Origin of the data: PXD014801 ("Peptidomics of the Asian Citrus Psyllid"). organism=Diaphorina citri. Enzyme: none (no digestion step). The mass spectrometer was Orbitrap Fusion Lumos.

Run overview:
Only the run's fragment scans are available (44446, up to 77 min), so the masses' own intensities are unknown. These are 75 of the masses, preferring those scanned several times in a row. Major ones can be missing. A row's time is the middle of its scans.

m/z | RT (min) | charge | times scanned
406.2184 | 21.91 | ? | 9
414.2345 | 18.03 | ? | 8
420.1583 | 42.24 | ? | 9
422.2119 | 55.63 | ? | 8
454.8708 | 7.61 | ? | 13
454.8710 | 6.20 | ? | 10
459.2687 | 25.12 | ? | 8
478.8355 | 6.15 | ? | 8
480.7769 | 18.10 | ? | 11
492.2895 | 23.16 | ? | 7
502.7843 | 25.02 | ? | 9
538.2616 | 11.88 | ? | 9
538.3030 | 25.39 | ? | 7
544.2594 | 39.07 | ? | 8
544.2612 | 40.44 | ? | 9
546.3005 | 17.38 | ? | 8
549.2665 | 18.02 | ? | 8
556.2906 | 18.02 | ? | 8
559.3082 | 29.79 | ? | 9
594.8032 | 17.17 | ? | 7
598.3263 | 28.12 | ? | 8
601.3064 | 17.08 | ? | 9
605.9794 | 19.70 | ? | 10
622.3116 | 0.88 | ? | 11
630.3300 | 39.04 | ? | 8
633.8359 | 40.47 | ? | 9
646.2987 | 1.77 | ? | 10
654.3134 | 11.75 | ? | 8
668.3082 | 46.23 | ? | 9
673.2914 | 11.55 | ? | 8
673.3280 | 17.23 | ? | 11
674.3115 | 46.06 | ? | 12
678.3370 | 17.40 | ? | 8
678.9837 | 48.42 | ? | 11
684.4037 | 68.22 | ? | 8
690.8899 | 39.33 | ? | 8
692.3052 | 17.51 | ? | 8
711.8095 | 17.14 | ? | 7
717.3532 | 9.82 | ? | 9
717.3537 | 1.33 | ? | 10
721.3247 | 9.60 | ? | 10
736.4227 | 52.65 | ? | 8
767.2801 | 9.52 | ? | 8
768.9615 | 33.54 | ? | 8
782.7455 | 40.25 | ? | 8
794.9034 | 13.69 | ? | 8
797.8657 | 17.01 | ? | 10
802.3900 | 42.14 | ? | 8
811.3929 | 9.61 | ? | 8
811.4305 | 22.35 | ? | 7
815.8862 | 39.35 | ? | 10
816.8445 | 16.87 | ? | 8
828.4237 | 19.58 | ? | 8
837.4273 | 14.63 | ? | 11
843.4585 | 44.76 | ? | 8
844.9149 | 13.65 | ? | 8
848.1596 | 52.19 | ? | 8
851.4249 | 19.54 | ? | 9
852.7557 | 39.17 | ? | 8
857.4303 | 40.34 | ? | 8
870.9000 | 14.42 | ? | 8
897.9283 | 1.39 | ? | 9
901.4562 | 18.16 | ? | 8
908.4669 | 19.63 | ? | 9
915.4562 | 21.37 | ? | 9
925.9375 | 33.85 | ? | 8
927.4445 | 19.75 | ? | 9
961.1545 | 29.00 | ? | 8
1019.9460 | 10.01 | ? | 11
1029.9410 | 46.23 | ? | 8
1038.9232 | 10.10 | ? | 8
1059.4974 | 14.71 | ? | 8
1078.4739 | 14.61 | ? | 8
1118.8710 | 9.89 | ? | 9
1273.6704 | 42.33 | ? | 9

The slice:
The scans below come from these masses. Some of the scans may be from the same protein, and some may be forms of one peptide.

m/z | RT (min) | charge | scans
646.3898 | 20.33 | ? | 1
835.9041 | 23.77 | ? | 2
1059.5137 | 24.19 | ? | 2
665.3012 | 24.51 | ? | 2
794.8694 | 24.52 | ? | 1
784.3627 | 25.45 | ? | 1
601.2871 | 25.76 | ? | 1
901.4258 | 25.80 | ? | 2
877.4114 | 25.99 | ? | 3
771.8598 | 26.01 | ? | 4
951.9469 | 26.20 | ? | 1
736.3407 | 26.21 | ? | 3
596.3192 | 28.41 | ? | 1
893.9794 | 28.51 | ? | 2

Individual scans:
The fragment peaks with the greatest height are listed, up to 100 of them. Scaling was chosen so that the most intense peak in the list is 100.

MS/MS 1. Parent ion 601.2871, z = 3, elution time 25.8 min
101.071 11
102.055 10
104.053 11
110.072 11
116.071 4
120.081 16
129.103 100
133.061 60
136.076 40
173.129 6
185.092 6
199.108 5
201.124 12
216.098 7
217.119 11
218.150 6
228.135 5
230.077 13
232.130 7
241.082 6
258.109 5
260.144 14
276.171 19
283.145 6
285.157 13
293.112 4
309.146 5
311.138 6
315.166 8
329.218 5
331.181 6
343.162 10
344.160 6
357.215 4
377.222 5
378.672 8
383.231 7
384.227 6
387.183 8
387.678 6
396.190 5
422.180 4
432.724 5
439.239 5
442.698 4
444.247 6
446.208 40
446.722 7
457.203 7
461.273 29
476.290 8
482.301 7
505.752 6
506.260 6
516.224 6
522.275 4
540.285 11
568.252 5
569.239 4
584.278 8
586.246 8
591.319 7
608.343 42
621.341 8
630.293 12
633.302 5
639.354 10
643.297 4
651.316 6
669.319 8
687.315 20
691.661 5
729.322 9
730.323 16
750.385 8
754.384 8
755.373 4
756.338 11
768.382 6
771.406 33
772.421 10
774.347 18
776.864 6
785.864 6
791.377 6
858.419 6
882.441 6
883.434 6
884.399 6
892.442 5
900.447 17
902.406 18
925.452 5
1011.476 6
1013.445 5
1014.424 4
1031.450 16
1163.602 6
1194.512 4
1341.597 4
Peptide: MKADPSGSQEYFKTVN, almost certain, 98%
Source protein: thioredoxin-dependent peroxiredoxin (LOC103507521, A0A1S4E9G9)
Peak identities: 101.071 Imm-Q; 102.055 Imm-E; 104.053 Imm-M; 120.081 Imm-F; 133.061 y1; 136.076 Imm-Y; 173.129 int TV-CO; 185.092 int PS; 201.124 int TV; 216.098 int SQ; 232.130 y2; 258.109 int QE; 260.144 b2; 276.171 int FK; 283.145 int YF-CO; 293.112 int EY; 311.138 int YF; 315.166 y3-H2O; 329.218 int KTV; 331.181 b3; 344.160 b7^2; 377.222 int FKT; 378.672 b8-H2O^2; 387.678 b8^2; 442.698 b9-H2O^2; 444.247 y4-NH3; 446.208 b4; 457.203 int PSGSQ; 461.273 y4; 476.290 int FKTV; 505.752 y8-H2O^2; 516.224 b10^2; 540.285 int YFKT; 586.246 int PSGSQE; 591.319 y5-NH3; 608.343 y5; 630.293 b6; 687.315 b7; 754.384 y6-NH3; 756.338 b8-H2O; 771.406 y6; 774.347 b8; 776.864 b14-H2O^2; 785.864 b14^2; 882.441 y7-H2O; 884.399 b9-H2O; 900.447 y7; 902.406 b9; 1011.476 y8-NH3; 1013.445 b10-H2O; 1014.424 b10-NH3; 1031.450 b10; 1194.512 b11

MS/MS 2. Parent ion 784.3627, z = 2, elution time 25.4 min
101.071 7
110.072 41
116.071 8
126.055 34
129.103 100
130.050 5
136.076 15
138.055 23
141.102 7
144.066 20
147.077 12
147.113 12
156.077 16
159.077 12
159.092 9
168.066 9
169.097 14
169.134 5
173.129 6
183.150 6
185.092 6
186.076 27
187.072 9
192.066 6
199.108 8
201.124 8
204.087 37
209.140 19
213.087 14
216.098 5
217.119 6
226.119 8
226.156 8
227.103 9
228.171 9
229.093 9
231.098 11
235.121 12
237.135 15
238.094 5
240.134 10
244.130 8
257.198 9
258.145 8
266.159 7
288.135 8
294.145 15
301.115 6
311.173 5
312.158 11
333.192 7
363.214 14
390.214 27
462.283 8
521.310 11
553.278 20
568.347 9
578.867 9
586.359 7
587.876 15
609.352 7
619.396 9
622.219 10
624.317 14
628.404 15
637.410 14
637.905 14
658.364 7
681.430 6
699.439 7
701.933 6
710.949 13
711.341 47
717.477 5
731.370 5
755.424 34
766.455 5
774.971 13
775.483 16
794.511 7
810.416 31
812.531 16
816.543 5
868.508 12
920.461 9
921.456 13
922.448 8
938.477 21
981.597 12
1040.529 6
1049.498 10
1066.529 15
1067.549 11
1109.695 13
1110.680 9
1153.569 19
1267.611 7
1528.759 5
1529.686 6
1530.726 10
Peptide: GENNSQQVSAYGWK, almost certain, 99%
Source protein: UTP--glucose-1-phosphate uridylyltransferase-like (LOC103516544, A0A3Q0JDB0)
Peak identities: 101.071 Imm-Q; 129.103 y1-H2O; 136.076 Imm-Y; 147.113 y1; 159.077 a2; 159.092 Imm-W; 187.072 b2; 240.134 int VSA-H2O; 258.145 int VSA; 301.115 b3; 333.192 y2; 390.214 y3; 553.278 y4; 624.317 y5; 711.341 y6; 810.416 y7; 920.461 y8-H2O; 921.456 y8-NH3; 938.477 y8; 1066.529 y9; 1153.569 y10; 1267.611 y11

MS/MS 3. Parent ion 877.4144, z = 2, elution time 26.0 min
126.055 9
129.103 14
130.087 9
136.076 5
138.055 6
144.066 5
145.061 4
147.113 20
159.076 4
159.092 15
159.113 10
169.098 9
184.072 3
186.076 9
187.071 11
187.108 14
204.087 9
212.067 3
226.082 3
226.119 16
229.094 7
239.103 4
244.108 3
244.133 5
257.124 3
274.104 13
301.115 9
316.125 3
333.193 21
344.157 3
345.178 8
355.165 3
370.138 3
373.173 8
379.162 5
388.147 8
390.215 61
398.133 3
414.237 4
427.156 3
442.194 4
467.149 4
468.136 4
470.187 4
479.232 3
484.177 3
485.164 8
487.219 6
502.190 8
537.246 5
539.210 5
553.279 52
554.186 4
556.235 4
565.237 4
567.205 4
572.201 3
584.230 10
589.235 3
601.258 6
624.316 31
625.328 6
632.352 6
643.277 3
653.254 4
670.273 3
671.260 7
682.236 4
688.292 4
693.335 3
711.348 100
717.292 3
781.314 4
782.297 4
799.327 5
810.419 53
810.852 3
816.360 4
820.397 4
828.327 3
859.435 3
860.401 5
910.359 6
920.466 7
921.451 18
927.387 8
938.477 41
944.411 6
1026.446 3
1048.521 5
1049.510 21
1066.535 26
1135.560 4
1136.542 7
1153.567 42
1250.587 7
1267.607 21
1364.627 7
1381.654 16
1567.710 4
Compared with scan 2, this peptide measures about 186.10 Da heavier. Shared peaks include that scan's y4, y5, y6, y7, y8, y9, y10 and y11. Shifted by that mass: that scan's b2 to 373.173 (b4 here), b3 to 487.219 (b5 here).
Peptide: VSGENNSQQVSAYGWK, almost certain, 99%
Source protein: UTP--glucose-1-phosphate uridylyltransferase-like (LOC103516544, A0A3Q0JDB0)
Peak identities: 129.103 y1-H2O; 130.087 y1-NH3; 136.076 Imm-Y; 145.061 int SG; 147.113 y1; 159.076 int SA; 159.092 Imm-W; 159.113 a2; 169.098 b2-H2O; 187.071 int GE; 187.108 b2; 226.119 b3-H2O; 229.094 int NN; 244.108 int GW; 244.133 b3; 257.124 int QQ; 274.104 int SGE; 301.115 int GEN; 316.125 int NNS; 333.193 y2; 344.157 int SQQ; 345.178 a4; 355.165 b4-H2O; 373.173 b4; 379.162 int SAYG; 388.147 int SGEN; 390.215 y3; 470.187 b5-NH3; 487.219 b5; 553.279 y4; 584.230 b6-NH3; 601.258 b6; 624.316 y5; 671.260 b7-NH3; 688.292 b7; 693.335 y6-H2O; 711.348 y6; 799.327 b8-NH3; 810.419 y7; 920.466 y8-H2O; 921.451 y8-NH3; 927.387 b9-NH3; 938.477 y8; 944.411 b9; 1026.446 b10-NH3; 1048.521 y9-H2O; 1049.510 y9-NH3; 1066.535 y9; 1135.560 y10-H2O; 1136.542 y10-NH3; 1153.567 y10; 1250.587 y11-NH3; 1267.607 y11; 1381.654 y12; 1567.710 y14

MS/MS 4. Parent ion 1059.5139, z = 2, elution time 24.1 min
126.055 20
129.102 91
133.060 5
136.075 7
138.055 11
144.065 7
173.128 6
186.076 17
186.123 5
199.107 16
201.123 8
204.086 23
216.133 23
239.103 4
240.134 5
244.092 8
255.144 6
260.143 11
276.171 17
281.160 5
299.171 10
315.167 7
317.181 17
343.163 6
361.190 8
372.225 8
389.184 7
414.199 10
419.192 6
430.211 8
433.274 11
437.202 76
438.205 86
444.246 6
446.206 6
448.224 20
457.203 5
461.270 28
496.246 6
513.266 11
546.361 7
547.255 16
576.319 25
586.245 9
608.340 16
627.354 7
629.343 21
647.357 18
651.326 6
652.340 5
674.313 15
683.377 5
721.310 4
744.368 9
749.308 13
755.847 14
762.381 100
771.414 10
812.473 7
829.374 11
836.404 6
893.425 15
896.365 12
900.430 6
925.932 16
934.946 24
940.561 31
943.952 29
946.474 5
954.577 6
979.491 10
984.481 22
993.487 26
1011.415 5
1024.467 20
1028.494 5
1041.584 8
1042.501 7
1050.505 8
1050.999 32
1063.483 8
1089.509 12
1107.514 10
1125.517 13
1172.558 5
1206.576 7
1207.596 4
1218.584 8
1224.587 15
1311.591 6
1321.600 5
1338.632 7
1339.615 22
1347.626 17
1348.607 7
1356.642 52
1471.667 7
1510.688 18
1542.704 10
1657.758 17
Compared with scan 1, the neutral mass is about 316.17 Da heavier. Recurring here: that scan's y1, y4, y5, y6 and y7. Moved by the same mass: that scan's b2 to 576.319 (b5 here), b3 to 647.357 (b6 here), b4 to 762.381 (b7 here), b6 to 946.474 (b9 here), b9 to 1218.584 (b12 here).
Peptide: SKTMKADPSGSQEYFKTVN, almost certain, 99%
Source protein: thioredoxin-dependent peroxiredoxin (LOC103507521, A0A1S4E9G9)
Peak identities: 133.060 y1; 136.075 Imm-Y; 173.128 int TV-CO; 199.107 b2-NH3; 201.123 int TV; 216.133 b2; 260.143 int MK; 276.171 int FK; 299.171 b3-H2O; 315.167 y3-H2O; 317.181 b3; 361.190 int KTM; 430.211 b4-H2O; 444.246 y4-NH3; 446.206 int MKAD; 448.224 b4; 457.203 int PSGSQ; 461.270 y4; 576.319 b5; 586.245 int PSGSQE; 608.340 y5; 629.343 b6-H2O; 647.357 b6; 674.313 b13^2; 744.368 b7-H2O; 755.847 b14^2; 762.381 b7; 771.414 y6; 829.374 b15^2; 893.425 b16^2; 900.430 y7; 934.946 b17-H2O^2; 943.952 b17^2; 946.474 b9; 984.481 b18-H2O^2; 993.487 b18^2; 1028.494 y8; 1050.505 precursor-H2O^2; 1050.999 precursor-NH3^2; 1172.558 y10; 1218.584 b12; 1338.632 y12-H2O; 1339.615 y12-NH3; 1347.626 b13; 1356.642 y12; 1471.667 y13; 1510.688 b14; 1542.704 y14; 1657.758 b15

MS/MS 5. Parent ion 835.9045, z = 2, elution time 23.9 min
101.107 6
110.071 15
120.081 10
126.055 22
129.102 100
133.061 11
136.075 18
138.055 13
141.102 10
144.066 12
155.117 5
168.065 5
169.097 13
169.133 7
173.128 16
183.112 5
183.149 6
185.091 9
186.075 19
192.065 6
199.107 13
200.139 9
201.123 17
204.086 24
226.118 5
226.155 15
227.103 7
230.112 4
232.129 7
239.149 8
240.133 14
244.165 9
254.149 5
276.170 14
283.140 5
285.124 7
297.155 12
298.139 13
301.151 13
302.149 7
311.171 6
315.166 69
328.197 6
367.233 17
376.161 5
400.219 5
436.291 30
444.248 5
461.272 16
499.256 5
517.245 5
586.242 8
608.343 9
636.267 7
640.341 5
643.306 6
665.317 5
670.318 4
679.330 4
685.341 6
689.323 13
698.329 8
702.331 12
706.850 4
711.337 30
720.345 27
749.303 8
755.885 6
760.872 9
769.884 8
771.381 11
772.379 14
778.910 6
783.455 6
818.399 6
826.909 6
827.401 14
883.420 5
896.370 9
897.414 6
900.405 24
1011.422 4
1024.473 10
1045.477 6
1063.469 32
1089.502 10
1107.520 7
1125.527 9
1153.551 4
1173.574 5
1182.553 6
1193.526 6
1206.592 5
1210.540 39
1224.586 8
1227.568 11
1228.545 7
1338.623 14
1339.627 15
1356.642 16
Relative to scan 1, the neutral mass is about 131.05 Da lighter. Recurring here: that scan's y1, y2, y4 and y5. Moved by the same mass: scan 1's b3 to 200.139 (b2 here), b4 to 315.166 (b3 here), b6 to 499.256 (b5 here), b8 to 643.306 (b7 here), b10 to 900.405 (b9 here).
Peptide: KADPSGSQEYFKTVN, almost certain, 99%
Source protein: thioredoxin-dependent peroxiredoxin (LOC103507521, A0A1S4E9G9)
Peak identities: 101.107 a1; 120.081 Imm-F; 133.061 y1; 136.075 Imm-Y; 183.112 b2-NH3; 200.139 b2; 232.129 y2; 297.155 b3-H2O; 298.139 b3-NH3; 315.166 b3; 444.248 y4-NH3; 461.272 y4; 499.256 b5; 608.343 y5; 643.306 b7; 670.318 y12-NH3^2; 711.337 b13-H2O^2; 720.345 b13^2; 760.872 b14-H2O^2; 769.884 b14^2; 883.420 y7-NH3; 900.405 b9; 1063.469 b10; 1210.540 b11; 1338.623 b12; 1339.627 y12-NH3; 1356.642 y12

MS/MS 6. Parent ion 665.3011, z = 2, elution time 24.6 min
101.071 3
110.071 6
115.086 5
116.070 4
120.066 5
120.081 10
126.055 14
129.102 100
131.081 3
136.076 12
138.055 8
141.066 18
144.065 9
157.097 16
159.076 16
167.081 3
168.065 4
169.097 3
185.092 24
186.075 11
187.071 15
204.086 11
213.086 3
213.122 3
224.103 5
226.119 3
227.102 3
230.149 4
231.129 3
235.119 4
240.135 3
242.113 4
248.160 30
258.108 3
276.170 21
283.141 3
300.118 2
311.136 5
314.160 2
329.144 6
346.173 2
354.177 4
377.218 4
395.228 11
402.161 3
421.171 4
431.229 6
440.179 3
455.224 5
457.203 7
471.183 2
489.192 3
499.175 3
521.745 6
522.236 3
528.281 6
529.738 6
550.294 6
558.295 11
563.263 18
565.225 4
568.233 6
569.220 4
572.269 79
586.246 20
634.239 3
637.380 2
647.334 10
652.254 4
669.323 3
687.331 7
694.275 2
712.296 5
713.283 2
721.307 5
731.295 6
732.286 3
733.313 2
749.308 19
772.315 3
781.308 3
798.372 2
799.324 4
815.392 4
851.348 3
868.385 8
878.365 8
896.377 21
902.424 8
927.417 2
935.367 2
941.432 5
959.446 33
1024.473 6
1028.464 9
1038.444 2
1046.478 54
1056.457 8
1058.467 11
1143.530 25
Peptide: ADPSGSQEYFKT, almost certain, 99%
Source protein: thioredoxin-dependent peroxiredoxin (LOC103507521, A0A1S4E9G9)
Peak identities: 101.071 Imm-Q; 120.066 y1; 120.081 Imm-F; 136.076 Imm-Y; 157.097 int PS-CO; 159.076 a2; 167.081 int PS-H2O; 185.092 int PS; 187.071 b2; 213.086 int DP; 224.103 int PSG-H2O; 230.149 y2-H2O; 242.113 int PSG; 248.160 y2; 258.108 int QE; 276.170 int FK; 300.118 int DPS; 311.136 int YF; 329.144 int PSGS; 377.218 y3-H2O; 395.228 y3; 402.161 int GSQE; 421.171 int QEY; 440.179 int EYF; 457.203 int PSGSQ; 558.295 y4; 563.263 y10-H2O^2; 572.269 y10^2; 586.246 int PSGSQE; 669.323 y5-H2O; 687.331 y5; 772.315 b8; 798.372 y6-NH3; 815.392 y6; 902.424 y7; 935.367 b9; 941.432 y8-H2O; 959.446 y8; 1028.464 y9-H2O; 1046.478 y9; 1143.530 y10

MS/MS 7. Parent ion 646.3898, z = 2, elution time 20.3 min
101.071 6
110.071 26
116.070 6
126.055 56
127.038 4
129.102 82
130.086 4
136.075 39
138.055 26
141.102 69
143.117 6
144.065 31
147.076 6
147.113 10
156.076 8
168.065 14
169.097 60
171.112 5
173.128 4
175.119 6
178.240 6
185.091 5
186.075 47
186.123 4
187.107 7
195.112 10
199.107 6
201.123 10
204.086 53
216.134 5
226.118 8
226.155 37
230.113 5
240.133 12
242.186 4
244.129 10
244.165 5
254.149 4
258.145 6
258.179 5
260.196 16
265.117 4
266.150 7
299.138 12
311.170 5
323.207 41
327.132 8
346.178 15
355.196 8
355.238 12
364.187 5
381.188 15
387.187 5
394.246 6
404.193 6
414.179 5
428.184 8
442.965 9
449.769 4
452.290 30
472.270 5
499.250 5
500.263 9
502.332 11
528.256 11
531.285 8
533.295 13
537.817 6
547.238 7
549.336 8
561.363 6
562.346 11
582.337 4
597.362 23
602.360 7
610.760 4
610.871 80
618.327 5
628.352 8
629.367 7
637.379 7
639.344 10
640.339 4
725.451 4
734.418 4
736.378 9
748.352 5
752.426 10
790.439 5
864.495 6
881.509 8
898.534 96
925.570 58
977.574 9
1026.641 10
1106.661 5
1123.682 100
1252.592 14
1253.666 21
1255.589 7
Peptide: APPKPALDNKLK, almost certain, 99%
Source protein: Basic salivary proline-rich protein 2 isoform X1 (LOC103505049, A0A1S3CTV3)
Peak identities: 129.102 y1-H2O; 130.086 y1-NH3; 141.102 a2; 147.113 y1; 169.097 b2; 242.186 y2-H2O; 260.196 y2; 266.150 b3; 323.207 int PPK; 394.246 b4; 449.769 y8^2; 502.332 y4; 562.346 y10^2; 602.360 y11-NH3^2; 610.871 y11^2; 637.379 precursor-H2O^2; 639.344 int PALDNK; 790.439 b8; 881.509 y8-NH3; 898.534 y8; 1106.661 y10-NH3; 1123.682 y10

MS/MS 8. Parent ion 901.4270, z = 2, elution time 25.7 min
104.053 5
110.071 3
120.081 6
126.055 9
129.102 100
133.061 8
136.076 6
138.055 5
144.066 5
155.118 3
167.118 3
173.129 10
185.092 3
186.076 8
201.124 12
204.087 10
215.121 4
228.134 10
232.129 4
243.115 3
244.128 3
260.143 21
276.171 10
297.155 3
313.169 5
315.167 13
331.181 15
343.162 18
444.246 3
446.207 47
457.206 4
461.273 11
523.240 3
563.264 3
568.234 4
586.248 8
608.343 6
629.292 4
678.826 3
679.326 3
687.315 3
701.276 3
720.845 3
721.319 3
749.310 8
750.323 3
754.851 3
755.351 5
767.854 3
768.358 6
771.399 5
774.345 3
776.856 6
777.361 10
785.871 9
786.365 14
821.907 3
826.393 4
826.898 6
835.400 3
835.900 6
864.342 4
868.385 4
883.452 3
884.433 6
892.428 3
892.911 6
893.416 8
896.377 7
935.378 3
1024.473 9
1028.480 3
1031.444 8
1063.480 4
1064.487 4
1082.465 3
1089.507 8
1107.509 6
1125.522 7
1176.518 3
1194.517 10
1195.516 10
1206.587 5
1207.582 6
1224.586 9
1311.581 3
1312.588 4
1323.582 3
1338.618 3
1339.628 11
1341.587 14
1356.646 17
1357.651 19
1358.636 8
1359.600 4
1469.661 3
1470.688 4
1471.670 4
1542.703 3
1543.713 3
The same neutral mass as scan 1, in a different charge state and at about the same time. Shared peaks include scan 1's b10, b11, b14^2, y1, y2, y4, y5 and y6.
Peptide: MKADPSGSQEYFKTVN, almost certain, 99%
Source protein: thioredoxin-dependent peroxiredoxin (LOC103507521, A0A1S4E9G9)
Peak identities: 104.053 Imm-M; 120.081 Imm-F; 133.061 y1; 136.076 Imm-Y; 232.129 y2; 243.115 b2-NH3; 260.143 b2; 313.169 b3-H2O; 315.167 y3-H2O; 331.181 b3; 444.246 y4-NH3; 446.207 b4; 457.206 int PSGSQ; 461.273 y4; 586.248 int PSGSQE; 608.343 y5; 678.826 y12^2; 679.326 y12^2 M+1; 687.315 b7; 771.399 y6; 774.345 b8; 776.856 b14-H2O^2; 777.361 b14-H2O^2 M+1; 785.871 b14^2; 826.393 b15-H2O^2; 826.898 b15-H2O^2 M+1; 835.400 b15^2; 835.900 y15^2; 892.428 precursor-H2O^2; 892.911 precursor-NH3^2; 893.416 precursor-NH3^2 M+1; 1031.444 b10; 1194.517 b11; 1195.516 b11 M+1; 1323.582 b12-H2O; 1339.628 y12-NH3; 1341.587 b12; 1356.646 y12; 1357.651 y12 M+1; 1469.661 b13; 1471.670 y13; 1542.703 y14; 1543.713 y14 M+1

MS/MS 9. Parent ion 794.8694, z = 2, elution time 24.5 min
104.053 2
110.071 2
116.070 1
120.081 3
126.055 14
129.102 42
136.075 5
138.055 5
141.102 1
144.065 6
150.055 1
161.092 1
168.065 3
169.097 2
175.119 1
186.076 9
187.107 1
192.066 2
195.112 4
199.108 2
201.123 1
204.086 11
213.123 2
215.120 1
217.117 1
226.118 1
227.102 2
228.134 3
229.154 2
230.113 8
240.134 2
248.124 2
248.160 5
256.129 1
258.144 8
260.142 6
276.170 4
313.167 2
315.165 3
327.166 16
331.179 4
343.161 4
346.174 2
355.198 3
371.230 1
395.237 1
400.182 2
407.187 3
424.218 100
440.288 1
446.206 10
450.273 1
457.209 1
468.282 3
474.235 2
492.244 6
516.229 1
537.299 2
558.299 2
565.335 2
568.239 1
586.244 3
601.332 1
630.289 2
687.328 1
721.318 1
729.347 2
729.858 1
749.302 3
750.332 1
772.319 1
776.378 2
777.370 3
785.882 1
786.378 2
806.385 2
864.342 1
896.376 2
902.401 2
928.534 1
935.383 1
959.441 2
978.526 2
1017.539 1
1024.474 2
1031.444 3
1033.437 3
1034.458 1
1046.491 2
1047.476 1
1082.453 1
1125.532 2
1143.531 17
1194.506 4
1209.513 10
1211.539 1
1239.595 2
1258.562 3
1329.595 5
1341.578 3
Against scan 8, this peptide measures about 213.12 Da lighter. Recurring here: scan 8's b2, b3, b4, b10, b11 and b12. Shifted by that mass, divided by the ion's charge: that scan's y4 to 248.160 (y2 here), y12 to 1143.531 (y10 here), y13 to 1258.562 (y11 here), y14 to 1329.595 (y12 here), y15^2 to 729.347 (y13^2 here).
Peptide: MKADPSGSQEYFKT, almost certain, 99%
Source protein: thioredoxin-dependent peroxiredoxin (LOC103507521, A0A1S4E9G9)
Peak identities: 104.053 Imm-M; 120.081 Imm-F; 136.075 Imm-Y; 248.160 y2; 260.142 b2; 313.167 b3-H2O; 331.179 b3; 446.206 b4; 516.229 b10^2; 630.289 b6; 687.328 y5; 729.347 y13^2; 902.401 b9; 959.441 y8; 1031.444 b10; 1143.531 y10; 1194.506 b11; 1258.562 y11; 1329.595 y12; 1341.578 b12

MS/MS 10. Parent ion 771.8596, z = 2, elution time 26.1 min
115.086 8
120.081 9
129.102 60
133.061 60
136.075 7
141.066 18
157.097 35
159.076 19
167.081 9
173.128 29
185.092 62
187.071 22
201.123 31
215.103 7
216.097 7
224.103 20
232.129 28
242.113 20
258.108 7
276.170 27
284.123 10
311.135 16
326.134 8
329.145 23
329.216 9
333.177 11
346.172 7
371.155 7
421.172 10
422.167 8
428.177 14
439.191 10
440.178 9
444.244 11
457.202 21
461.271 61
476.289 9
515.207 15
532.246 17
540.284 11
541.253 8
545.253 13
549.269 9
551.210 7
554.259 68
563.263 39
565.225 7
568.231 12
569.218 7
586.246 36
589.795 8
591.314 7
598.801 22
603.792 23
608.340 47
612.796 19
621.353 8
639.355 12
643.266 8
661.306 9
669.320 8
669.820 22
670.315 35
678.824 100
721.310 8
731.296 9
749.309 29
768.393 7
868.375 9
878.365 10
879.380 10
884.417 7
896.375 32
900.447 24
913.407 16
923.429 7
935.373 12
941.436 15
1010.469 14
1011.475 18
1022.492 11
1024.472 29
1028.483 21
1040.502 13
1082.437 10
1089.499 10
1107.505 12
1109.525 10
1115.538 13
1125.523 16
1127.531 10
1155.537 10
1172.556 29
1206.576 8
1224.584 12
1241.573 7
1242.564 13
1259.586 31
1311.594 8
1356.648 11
Relative to scan 5, the neutral mass is about 128.09 Da lighter. The peaks in common include scan 5's y1, y2, y4, y5 and y12. Moved by the same mass: that scan's b3 to 187.071 (b2 here), b7 to 515.207 (b6 here), b10 to 935.373 (b9 here), b11 to 1082.437 (b10 here).
Peptide: ADPSGSQEYFKTVN, almost certain, 99%
Source protein: thioredoxin-dependent peroxiredoxin (LOC103507521, A0A1S4E9G9)
Peak identities: 120.081 Imm-F; 133.061 y1; 136.075 Imm-Y; 159.076 a2; 187.071 b2; 215.103 y2-NH3; 224.103 int PSG-H2O; 232.129 y2; 242.113 int PSG; 284.123 b3; 329.145 int PSGS; 329.216 int KTV; 333.177 y3; 371.155 b4; 421.172 int QEY; 422.167 int EYF-H2O; 428.177 b5; 440.178 int EYF; 444.244 y4-NH3; 457.202 int PSGSQ; 461.271 y4; 476.289 int FKTV; 515.207 b6; 540.284 int YFKT; 549.269 y9-H2O^2; 586.246 int PSGSQE; 591.314 y5-NH3; 608.340 y5; 643.266 b7; 669.820 y12-H2O^2; 670.315 y12-NH3^2; 678.824 y12^2; 900.447 y7; 935.373 b9; 1011.475 y8-NH3; 1082.437 b10; 1115.538 y9; 1155.537 y10-NH3; 1172.556 y10; 1241.573 y11-H2O; 1242.564 y11-NH3; 1259.586 y11; 1311.594 b12; 1356.648 y12

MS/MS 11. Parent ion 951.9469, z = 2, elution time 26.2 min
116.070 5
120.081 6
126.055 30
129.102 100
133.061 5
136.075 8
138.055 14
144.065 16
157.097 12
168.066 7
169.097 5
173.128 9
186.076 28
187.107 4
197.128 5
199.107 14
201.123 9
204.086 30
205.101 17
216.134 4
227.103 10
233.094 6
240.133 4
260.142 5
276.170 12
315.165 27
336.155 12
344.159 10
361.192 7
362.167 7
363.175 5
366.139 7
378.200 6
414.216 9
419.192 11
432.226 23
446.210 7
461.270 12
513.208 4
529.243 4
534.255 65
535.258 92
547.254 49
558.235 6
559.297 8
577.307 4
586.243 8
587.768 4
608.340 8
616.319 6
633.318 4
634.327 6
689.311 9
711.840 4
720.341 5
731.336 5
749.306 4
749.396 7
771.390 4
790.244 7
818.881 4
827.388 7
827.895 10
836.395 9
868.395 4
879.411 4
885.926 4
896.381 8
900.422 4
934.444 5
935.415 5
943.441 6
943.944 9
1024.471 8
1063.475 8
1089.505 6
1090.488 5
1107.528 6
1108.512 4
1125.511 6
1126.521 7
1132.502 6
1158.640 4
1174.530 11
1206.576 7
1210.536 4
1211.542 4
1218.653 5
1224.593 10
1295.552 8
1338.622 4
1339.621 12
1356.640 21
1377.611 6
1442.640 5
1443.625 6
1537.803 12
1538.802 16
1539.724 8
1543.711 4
Relative to scan 1, the neutral mass is about 101.04 Da heavier. The peaks in common include that scan's y1, y4, y5 and y6. Moved by the same mass: that scan's b2 to 361.192 (b3 here), b3 to 432.226 (b4 here), b4 to 547.254 (b5 here), b6 to 731.336 (b7 here), b10 to 1132.502 (b11 here).
Peptide: TMKADPSGSQEYFKTVN, almost certain, 99%
Source protein: thioredoxin-dependent peroxiredoxin (LOC103507521, A0A1S4E9G9)
Peak identities: 120.081 Imm-F; 133.061 y1; 136.075 Imm-Y; 205.101 a2; 233.094 b2; 315.165 y3-H2O; 344.159 b3-NH3; 361.192 b3; 414.216 b4-H2O; 432.226 b4; 461.270 y4; 529.243 b5-H2O; 547.254 b5; 558.235 b11-NH3^2; 586.243 int PSGSQE; 608.340 y5; 731.336 b7; 771.390 y6; 827.388 b15-H2O^2; 827.895 b15-H2O^2 M+1; 836.395 b15^2; 885.926 b16^2; 943.441 precursor-NH3^2; 943.944 precursor-NH3^2 M+1; 1132.502 b11; 1295.552 b12; 1338.622 y12-H2O; 1339.621 y12-NH3; 1356.640 y12; 1442.640 b13

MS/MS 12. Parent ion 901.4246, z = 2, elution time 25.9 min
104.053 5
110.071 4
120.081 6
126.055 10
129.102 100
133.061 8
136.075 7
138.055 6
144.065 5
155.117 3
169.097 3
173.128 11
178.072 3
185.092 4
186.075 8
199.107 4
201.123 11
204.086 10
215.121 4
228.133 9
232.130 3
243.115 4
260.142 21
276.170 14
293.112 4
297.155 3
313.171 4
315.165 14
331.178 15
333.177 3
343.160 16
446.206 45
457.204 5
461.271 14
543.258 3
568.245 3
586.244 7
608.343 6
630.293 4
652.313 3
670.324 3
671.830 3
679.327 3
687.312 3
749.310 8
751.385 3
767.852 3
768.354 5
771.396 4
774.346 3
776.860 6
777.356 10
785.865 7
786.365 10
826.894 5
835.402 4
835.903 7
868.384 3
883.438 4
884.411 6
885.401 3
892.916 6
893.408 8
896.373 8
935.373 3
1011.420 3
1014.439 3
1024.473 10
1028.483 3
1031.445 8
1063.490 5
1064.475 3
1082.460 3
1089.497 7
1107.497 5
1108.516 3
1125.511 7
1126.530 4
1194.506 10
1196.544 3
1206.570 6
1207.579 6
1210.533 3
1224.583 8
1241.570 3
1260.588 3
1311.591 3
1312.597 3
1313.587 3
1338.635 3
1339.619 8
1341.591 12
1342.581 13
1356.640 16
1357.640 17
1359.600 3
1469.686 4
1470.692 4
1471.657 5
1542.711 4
Same precursor as scan 8 and at about the same time. Recurring here: scan 8's y2, y4, y5, y6, y12, y13, y14 and y15^2.
Peptide: MKADPSGSQEYFKTVN, almost certain, 99%
Source protein: thioredoxin-dependent peroxiredoxin (LOC103507521, A0A1S4E9G9)
Peak identities: 104.053 Imm-M; 120.081 Imm-F; 133.061 y1; 136.075 Imm-Y; 173.128 int TV-CO; 185.092 int PS; 201.123 int TV; 232.130 y2; 243.115 b2-NH3; 260.142 b2; 276.170 int FK; 293.112 int EY; 313.171 b3-H2O; 315.165 y3-H2O; 331.178 b3; 333.177 y3; 446.206 b4; 457.204 int PSGSQ; 461.271 y4; 543.258 b5; 586.244 int PSGSQE; 608.343 y5; 630.293 b6; 687.312 b7; 771.396 y6; 774.346 b8; 776.860 b14-H2O^2; 777.356 b14-NH3^2; 785.865 b14^2; 786.365 b14^2 M+1; 826.894 b15-NH3^2; 835.402 b15^2; 835.903 y15^2; 892.916 precursor-NH3^2; 1031.445 b10; 1194.506 b11; 1241.570 y11-H2O; 1313.587 a12; 1338.635 y12-H2O; 1339.619 y12-NH3; 1341.591 b12; 1356.640 y12; 1357.640 y12 M+1; 1469.686 b13; 1470.692 b13 M+1; 1471.657 y13; 1542.711 y14

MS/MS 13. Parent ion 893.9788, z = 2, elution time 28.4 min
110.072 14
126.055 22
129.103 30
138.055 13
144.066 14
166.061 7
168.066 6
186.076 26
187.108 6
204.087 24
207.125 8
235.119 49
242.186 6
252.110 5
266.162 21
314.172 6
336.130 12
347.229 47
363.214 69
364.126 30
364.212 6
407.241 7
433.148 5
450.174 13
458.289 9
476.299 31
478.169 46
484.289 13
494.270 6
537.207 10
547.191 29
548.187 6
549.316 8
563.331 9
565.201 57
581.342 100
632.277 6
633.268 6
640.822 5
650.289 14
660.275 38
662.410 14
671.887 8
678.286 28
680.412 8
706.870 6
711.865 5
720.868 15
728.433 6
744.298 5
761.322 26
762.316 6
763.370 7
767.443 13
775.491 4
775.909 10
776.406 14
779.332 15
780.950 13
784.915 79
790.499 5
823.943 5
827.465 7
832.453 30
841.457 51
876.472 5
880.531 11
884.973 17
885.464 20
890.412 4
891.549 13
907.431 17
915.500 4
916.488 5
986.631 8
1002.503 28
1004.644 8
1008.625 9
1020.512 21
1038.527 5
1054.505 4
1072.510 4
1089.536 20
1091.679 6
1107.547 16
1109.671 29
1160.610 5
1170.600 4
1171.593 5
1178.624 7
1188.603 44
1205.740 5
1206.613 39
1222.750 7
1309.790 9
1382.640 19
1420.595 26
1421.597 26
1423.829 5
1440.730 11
Peptide: (-17.03)-QDHNSITKLSVPHKLS, almost certain, 99%
Source protein: Uncharacterized protein LOC103510254 isoform X3 (LOC103510254, A0A3Q0IV52)
Peak identities: 110.072 Imm-H; 187.108 int SV; 207.125 int PH-CO; 235.119 int PH; 242.186 int KL; 252.110 int HN; 266.162 int HK; 336.130 a3; 347.229 y3; 363.214 int PHK; 364.126 b3; 450.174 a4; 476.299 int PHKL; 478.169 b4; 484.289 y4; 537.207 a5; 547.191 b5-H2O; 563.331 y5-H2O; 565.201 b5; 581.342 y5; 650.289 a6; 660.275 b6-H2O; 678.286 b6; 680.412 y6; 711.865 b13-H2O^2; 720.868 b13^2; 761.322 b7-H2O; 767.443 y7; 775.909 b14-H2O^2; 776.406 b14-NH3^2; 779.332 b7; 780.950 y14^2; 784.915 b14^2; 832.453 b15-H2O^2; 841.457 b15^2; 880.531 y8; 884.973 precursor-H2O^2; 885.464 precursor-NH3^2; 907.431 b8; 1002.503 b9-H2O; 1008.625 y9; 1020.512 b9; 1089.536 b10-H2O; 1107.547 b10; 1109.671 y10; 1178.624 a11; 1188.603 b11-H2O; 1206.613 b11; 1222.750 y11; 1309.790 y12; 1423.829 y13; 1440.730 b13

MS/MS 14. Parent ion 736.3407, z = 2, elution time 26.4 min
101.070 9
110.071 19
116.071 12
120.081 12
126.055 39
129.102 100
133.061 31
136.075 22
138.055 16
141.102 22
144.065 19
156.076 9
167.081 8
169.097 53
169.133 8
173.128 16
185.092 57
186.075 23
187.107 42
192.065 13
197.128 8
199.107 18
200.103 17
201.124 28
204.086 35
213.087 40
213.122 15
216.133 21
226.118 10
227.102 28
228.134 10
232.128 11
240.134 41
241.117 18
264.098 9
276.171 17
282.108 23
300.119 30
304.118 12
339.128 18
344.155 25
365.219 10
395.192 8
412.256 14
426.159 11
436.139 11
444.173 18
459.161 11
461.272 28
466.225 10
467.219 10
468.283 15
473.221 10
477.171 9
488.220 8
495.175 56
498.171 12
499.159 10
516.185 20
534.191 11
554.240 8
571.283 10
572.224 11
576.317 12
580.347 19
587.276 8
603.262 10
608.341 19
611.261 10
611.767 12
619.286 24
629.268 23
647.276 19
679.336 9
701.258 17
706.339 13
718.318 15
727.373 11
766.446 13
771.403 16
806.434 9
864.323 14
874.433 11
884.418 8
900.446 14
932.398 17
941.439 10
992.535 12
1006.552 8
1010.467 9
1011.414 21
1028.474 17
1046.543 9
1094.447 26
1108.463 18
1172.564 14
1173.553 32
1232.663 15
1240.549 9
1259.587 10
Against scan 10, this peptide measures about 71.04 Da lighter. Recurring here: scan 10's y1, y2, y4, y5, y7, y10 and y11. Shifted by that mass: scan 10's b3 to 213.087 (b2 here), b4 to 300.119 (b3 here), b6 to 444.173 (b5 here), b10 to 1011.414 (b9 here), b12 to 1240.549 (b11 here).
Peptide: DPSGSQEYFKTVN, almost certain, 99%
Source protein: thioredoxin-dependent peroxiredoxin (LOC103507521, A0A1S4E9G9)
Peak identities: 101.070 Imm-Q; 120.081 Imm-F; 133.061 y1; 136.075 Imm-Y; 185.092 a2; 213.087 b2; 232.128 y2; 282.108 b3-H2O; 300.119 b3; 339.128 b4-H2O; 426.159 b5-H2O; 444.173 b5; 461.272 y4; 608.341 y5; 611.767 b11-H2O^2; 771.403 y6; 900.446 y7; 1011.414 b9; 1172.564 y10; 1240.549 b11; 1259.587 y11

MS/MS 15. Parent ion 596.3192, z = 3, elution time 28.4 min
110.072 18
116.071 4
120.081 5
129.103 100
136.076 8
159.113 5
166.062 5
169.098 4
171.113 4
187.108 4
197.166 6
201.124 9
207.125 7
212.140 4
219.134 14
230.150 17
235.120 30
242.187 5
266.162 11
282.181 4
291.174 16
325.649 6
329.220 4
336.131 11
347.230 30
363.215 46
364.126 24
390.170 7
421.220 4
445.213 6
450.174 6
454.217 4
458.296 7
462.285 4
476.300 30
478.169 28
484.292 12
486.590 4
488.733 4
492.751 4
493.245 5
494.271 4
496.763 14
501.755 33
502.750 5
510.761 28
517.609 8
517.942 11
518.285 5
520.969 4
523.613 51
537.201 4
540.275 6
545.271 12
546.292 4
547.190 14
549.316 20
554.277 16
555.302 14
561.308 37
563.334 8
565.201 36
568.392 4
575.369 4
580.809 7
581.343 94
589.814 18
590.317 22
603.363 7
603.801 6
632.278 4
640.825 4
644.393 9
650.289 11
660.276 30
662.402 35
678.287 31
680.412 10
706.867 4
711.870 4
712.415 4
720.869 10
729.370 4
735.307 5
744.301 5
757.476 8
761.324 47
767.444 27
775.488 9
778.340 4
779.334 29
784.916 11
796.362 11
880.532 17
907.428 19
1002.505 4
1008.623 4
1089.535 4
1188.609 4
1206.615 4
The same neutral mass as scan 13, at another charge and at about the same time. Recurring here: that scan's b14^2, y3, y4, y5, y6, y7, y8 and y9.
Peptide: (-17.03)-QDHNSITKLSVPHKLS, almost certain, 99%
Source protein: Uncharacterized protein LOC103510254 isoform X3 (LOC103510254, A0A3Q0IV52)
Peak identities: 110.072 Imm-H; 159.113 int SV-CO; 169.098 int SV-H2O; 187.108 int SV; 201.124 y2-H2O; 207.125 int PH-CO; 212.140 int TK-H2O; 219.134 y2; 230.150 int TK; 235.120 int PH; 242.187 int KL; 266.162 int HK; 291.174 y5^2; 329.220 y3-H2O; 336.131 a3; 347.230 y3; 363.215 int PHK; 364.126 b3; 390.170 b7^2; 421.220 int SVPH; 445.213 b8-H2O^2; 450.174 a4; 454.217 b8^2; 462.285 int VPHK; 476.300 int PHKL; 478.169 b4; 484.292 y4; 501.755 b9-H2O^2; 510.761 b9^2; 520.969 y14^3; 545.271 b10-H2O^2; 547.190 b5-H2O; 554.277 b10^2; 563.334 y5-H2O; 565.201 b5; 581.343 y5; 590.317 precursor-H2O^3; 603.363 y11-NH3^2; 650.289 a6; 660.276 b6-H2O; 662.402 y6-H2O; 678.287 b6; 680.412 y6; 712.415 y13^2; 720.869 b13^2; 761.324 b7-H2O; 767.444 y7; 779.334 b7; 784.916 b14^2; 880.532 y8; 907.428 b8; 1002.505 b9-H2O; 1008.623 y9; 1089.535 b10-H2O; 1188.609 b11-H2O; 1206.615 b11

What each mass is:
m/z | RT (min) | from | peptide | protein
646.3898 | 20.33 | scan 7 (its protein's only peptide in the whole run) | APPKPALDNKLK | Basic salivary proline-rich protein 2 isoform X1 (A0A1S3CTV3) (rests on one peptide)
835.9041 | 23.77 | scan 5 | KADPSGSQEYFKTVN | thioredoxin-dependent peroxiredoxin (A0A1S4E9G9)
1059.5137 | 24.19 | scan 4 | SKTMKADPSGSQEYFKTVN | thioredoxin-dependent peroxiredoxin (A0A1S4E9G9)
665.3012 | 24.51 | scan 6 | ADPSGSQEYFKT | thioredoxin-dependent peroxiredoxin (A0A1S4E9G9)
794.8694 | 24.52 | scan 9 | MKADPSGSQEYFKT | thioredoxin-dependent peroxiredoxin (A0A1S4E9G9)
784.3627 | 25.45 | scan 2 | GENNSQQVSAYGWK | UTP--glucose-1-phosphate uridylyltransferase-like (A0A3Q0JDB0)
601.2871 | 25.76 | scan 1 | MKADPSGSQEYFKTVN | thioredoxin-dependent peroxiredoxin (A0A1S4E9G9)
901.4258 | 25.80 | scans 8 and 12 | MKADPSGSQEYFKTVN | thioredoxin-dependent peroxiredoxin (A0A1S4E9G9)
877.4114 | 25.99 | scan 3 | VSGENNSQQVSAYGWK | UTP--glucose-1-phosphate uridylyltransferase-like (A0A3Q0JDB0)
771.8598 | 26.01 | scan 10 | ADPSGSQEYFKTVN | thioredoxin-dependent peroxiredoxin (A0A1S4E9G9)
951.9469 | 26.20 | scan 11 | TMKADPSGSQEYFKTVN | thioredoxin-dependent peroxiredoxin (A0A1S4E9G9)
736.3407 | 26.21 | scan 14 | DPSGSQEYFKTVN | thioredoxin-dependent peroxiredoxin (A0A1S4E9G9)
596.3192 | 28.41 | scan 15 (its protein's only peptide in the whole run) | (-17.03)-QDHNSITKLSVPHKLS | Uncharacterized protein LOC103510254 isoform X3 (A0A3Q0IV52) (rests on one peptide)
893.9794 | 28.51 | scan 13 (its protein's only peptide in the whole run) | (-17.03)-QDHNSITKLSVPHKLS | Uncharacterized protein LOC103510254 isoform X3 (A0A3Q0IV52) (rests on one peptide)

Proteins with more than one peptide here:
- Scans 1, 4, 5, 6, 8, 9, 10, 11, 12 and 14: 8 peptides of thioredoxin-dependent peroxiredoxin (LOC103507521, A0A1S4E9G9). These scans cover residues 177-195 of its 195 residues.
- Scans 2 and 3: 2 peptides of UTP--glucose-1-phosphate uridylyltransferase-like (LOC103516544, A0A3Q0JDB0). These scans cover residues 2-17 of its 120 residues.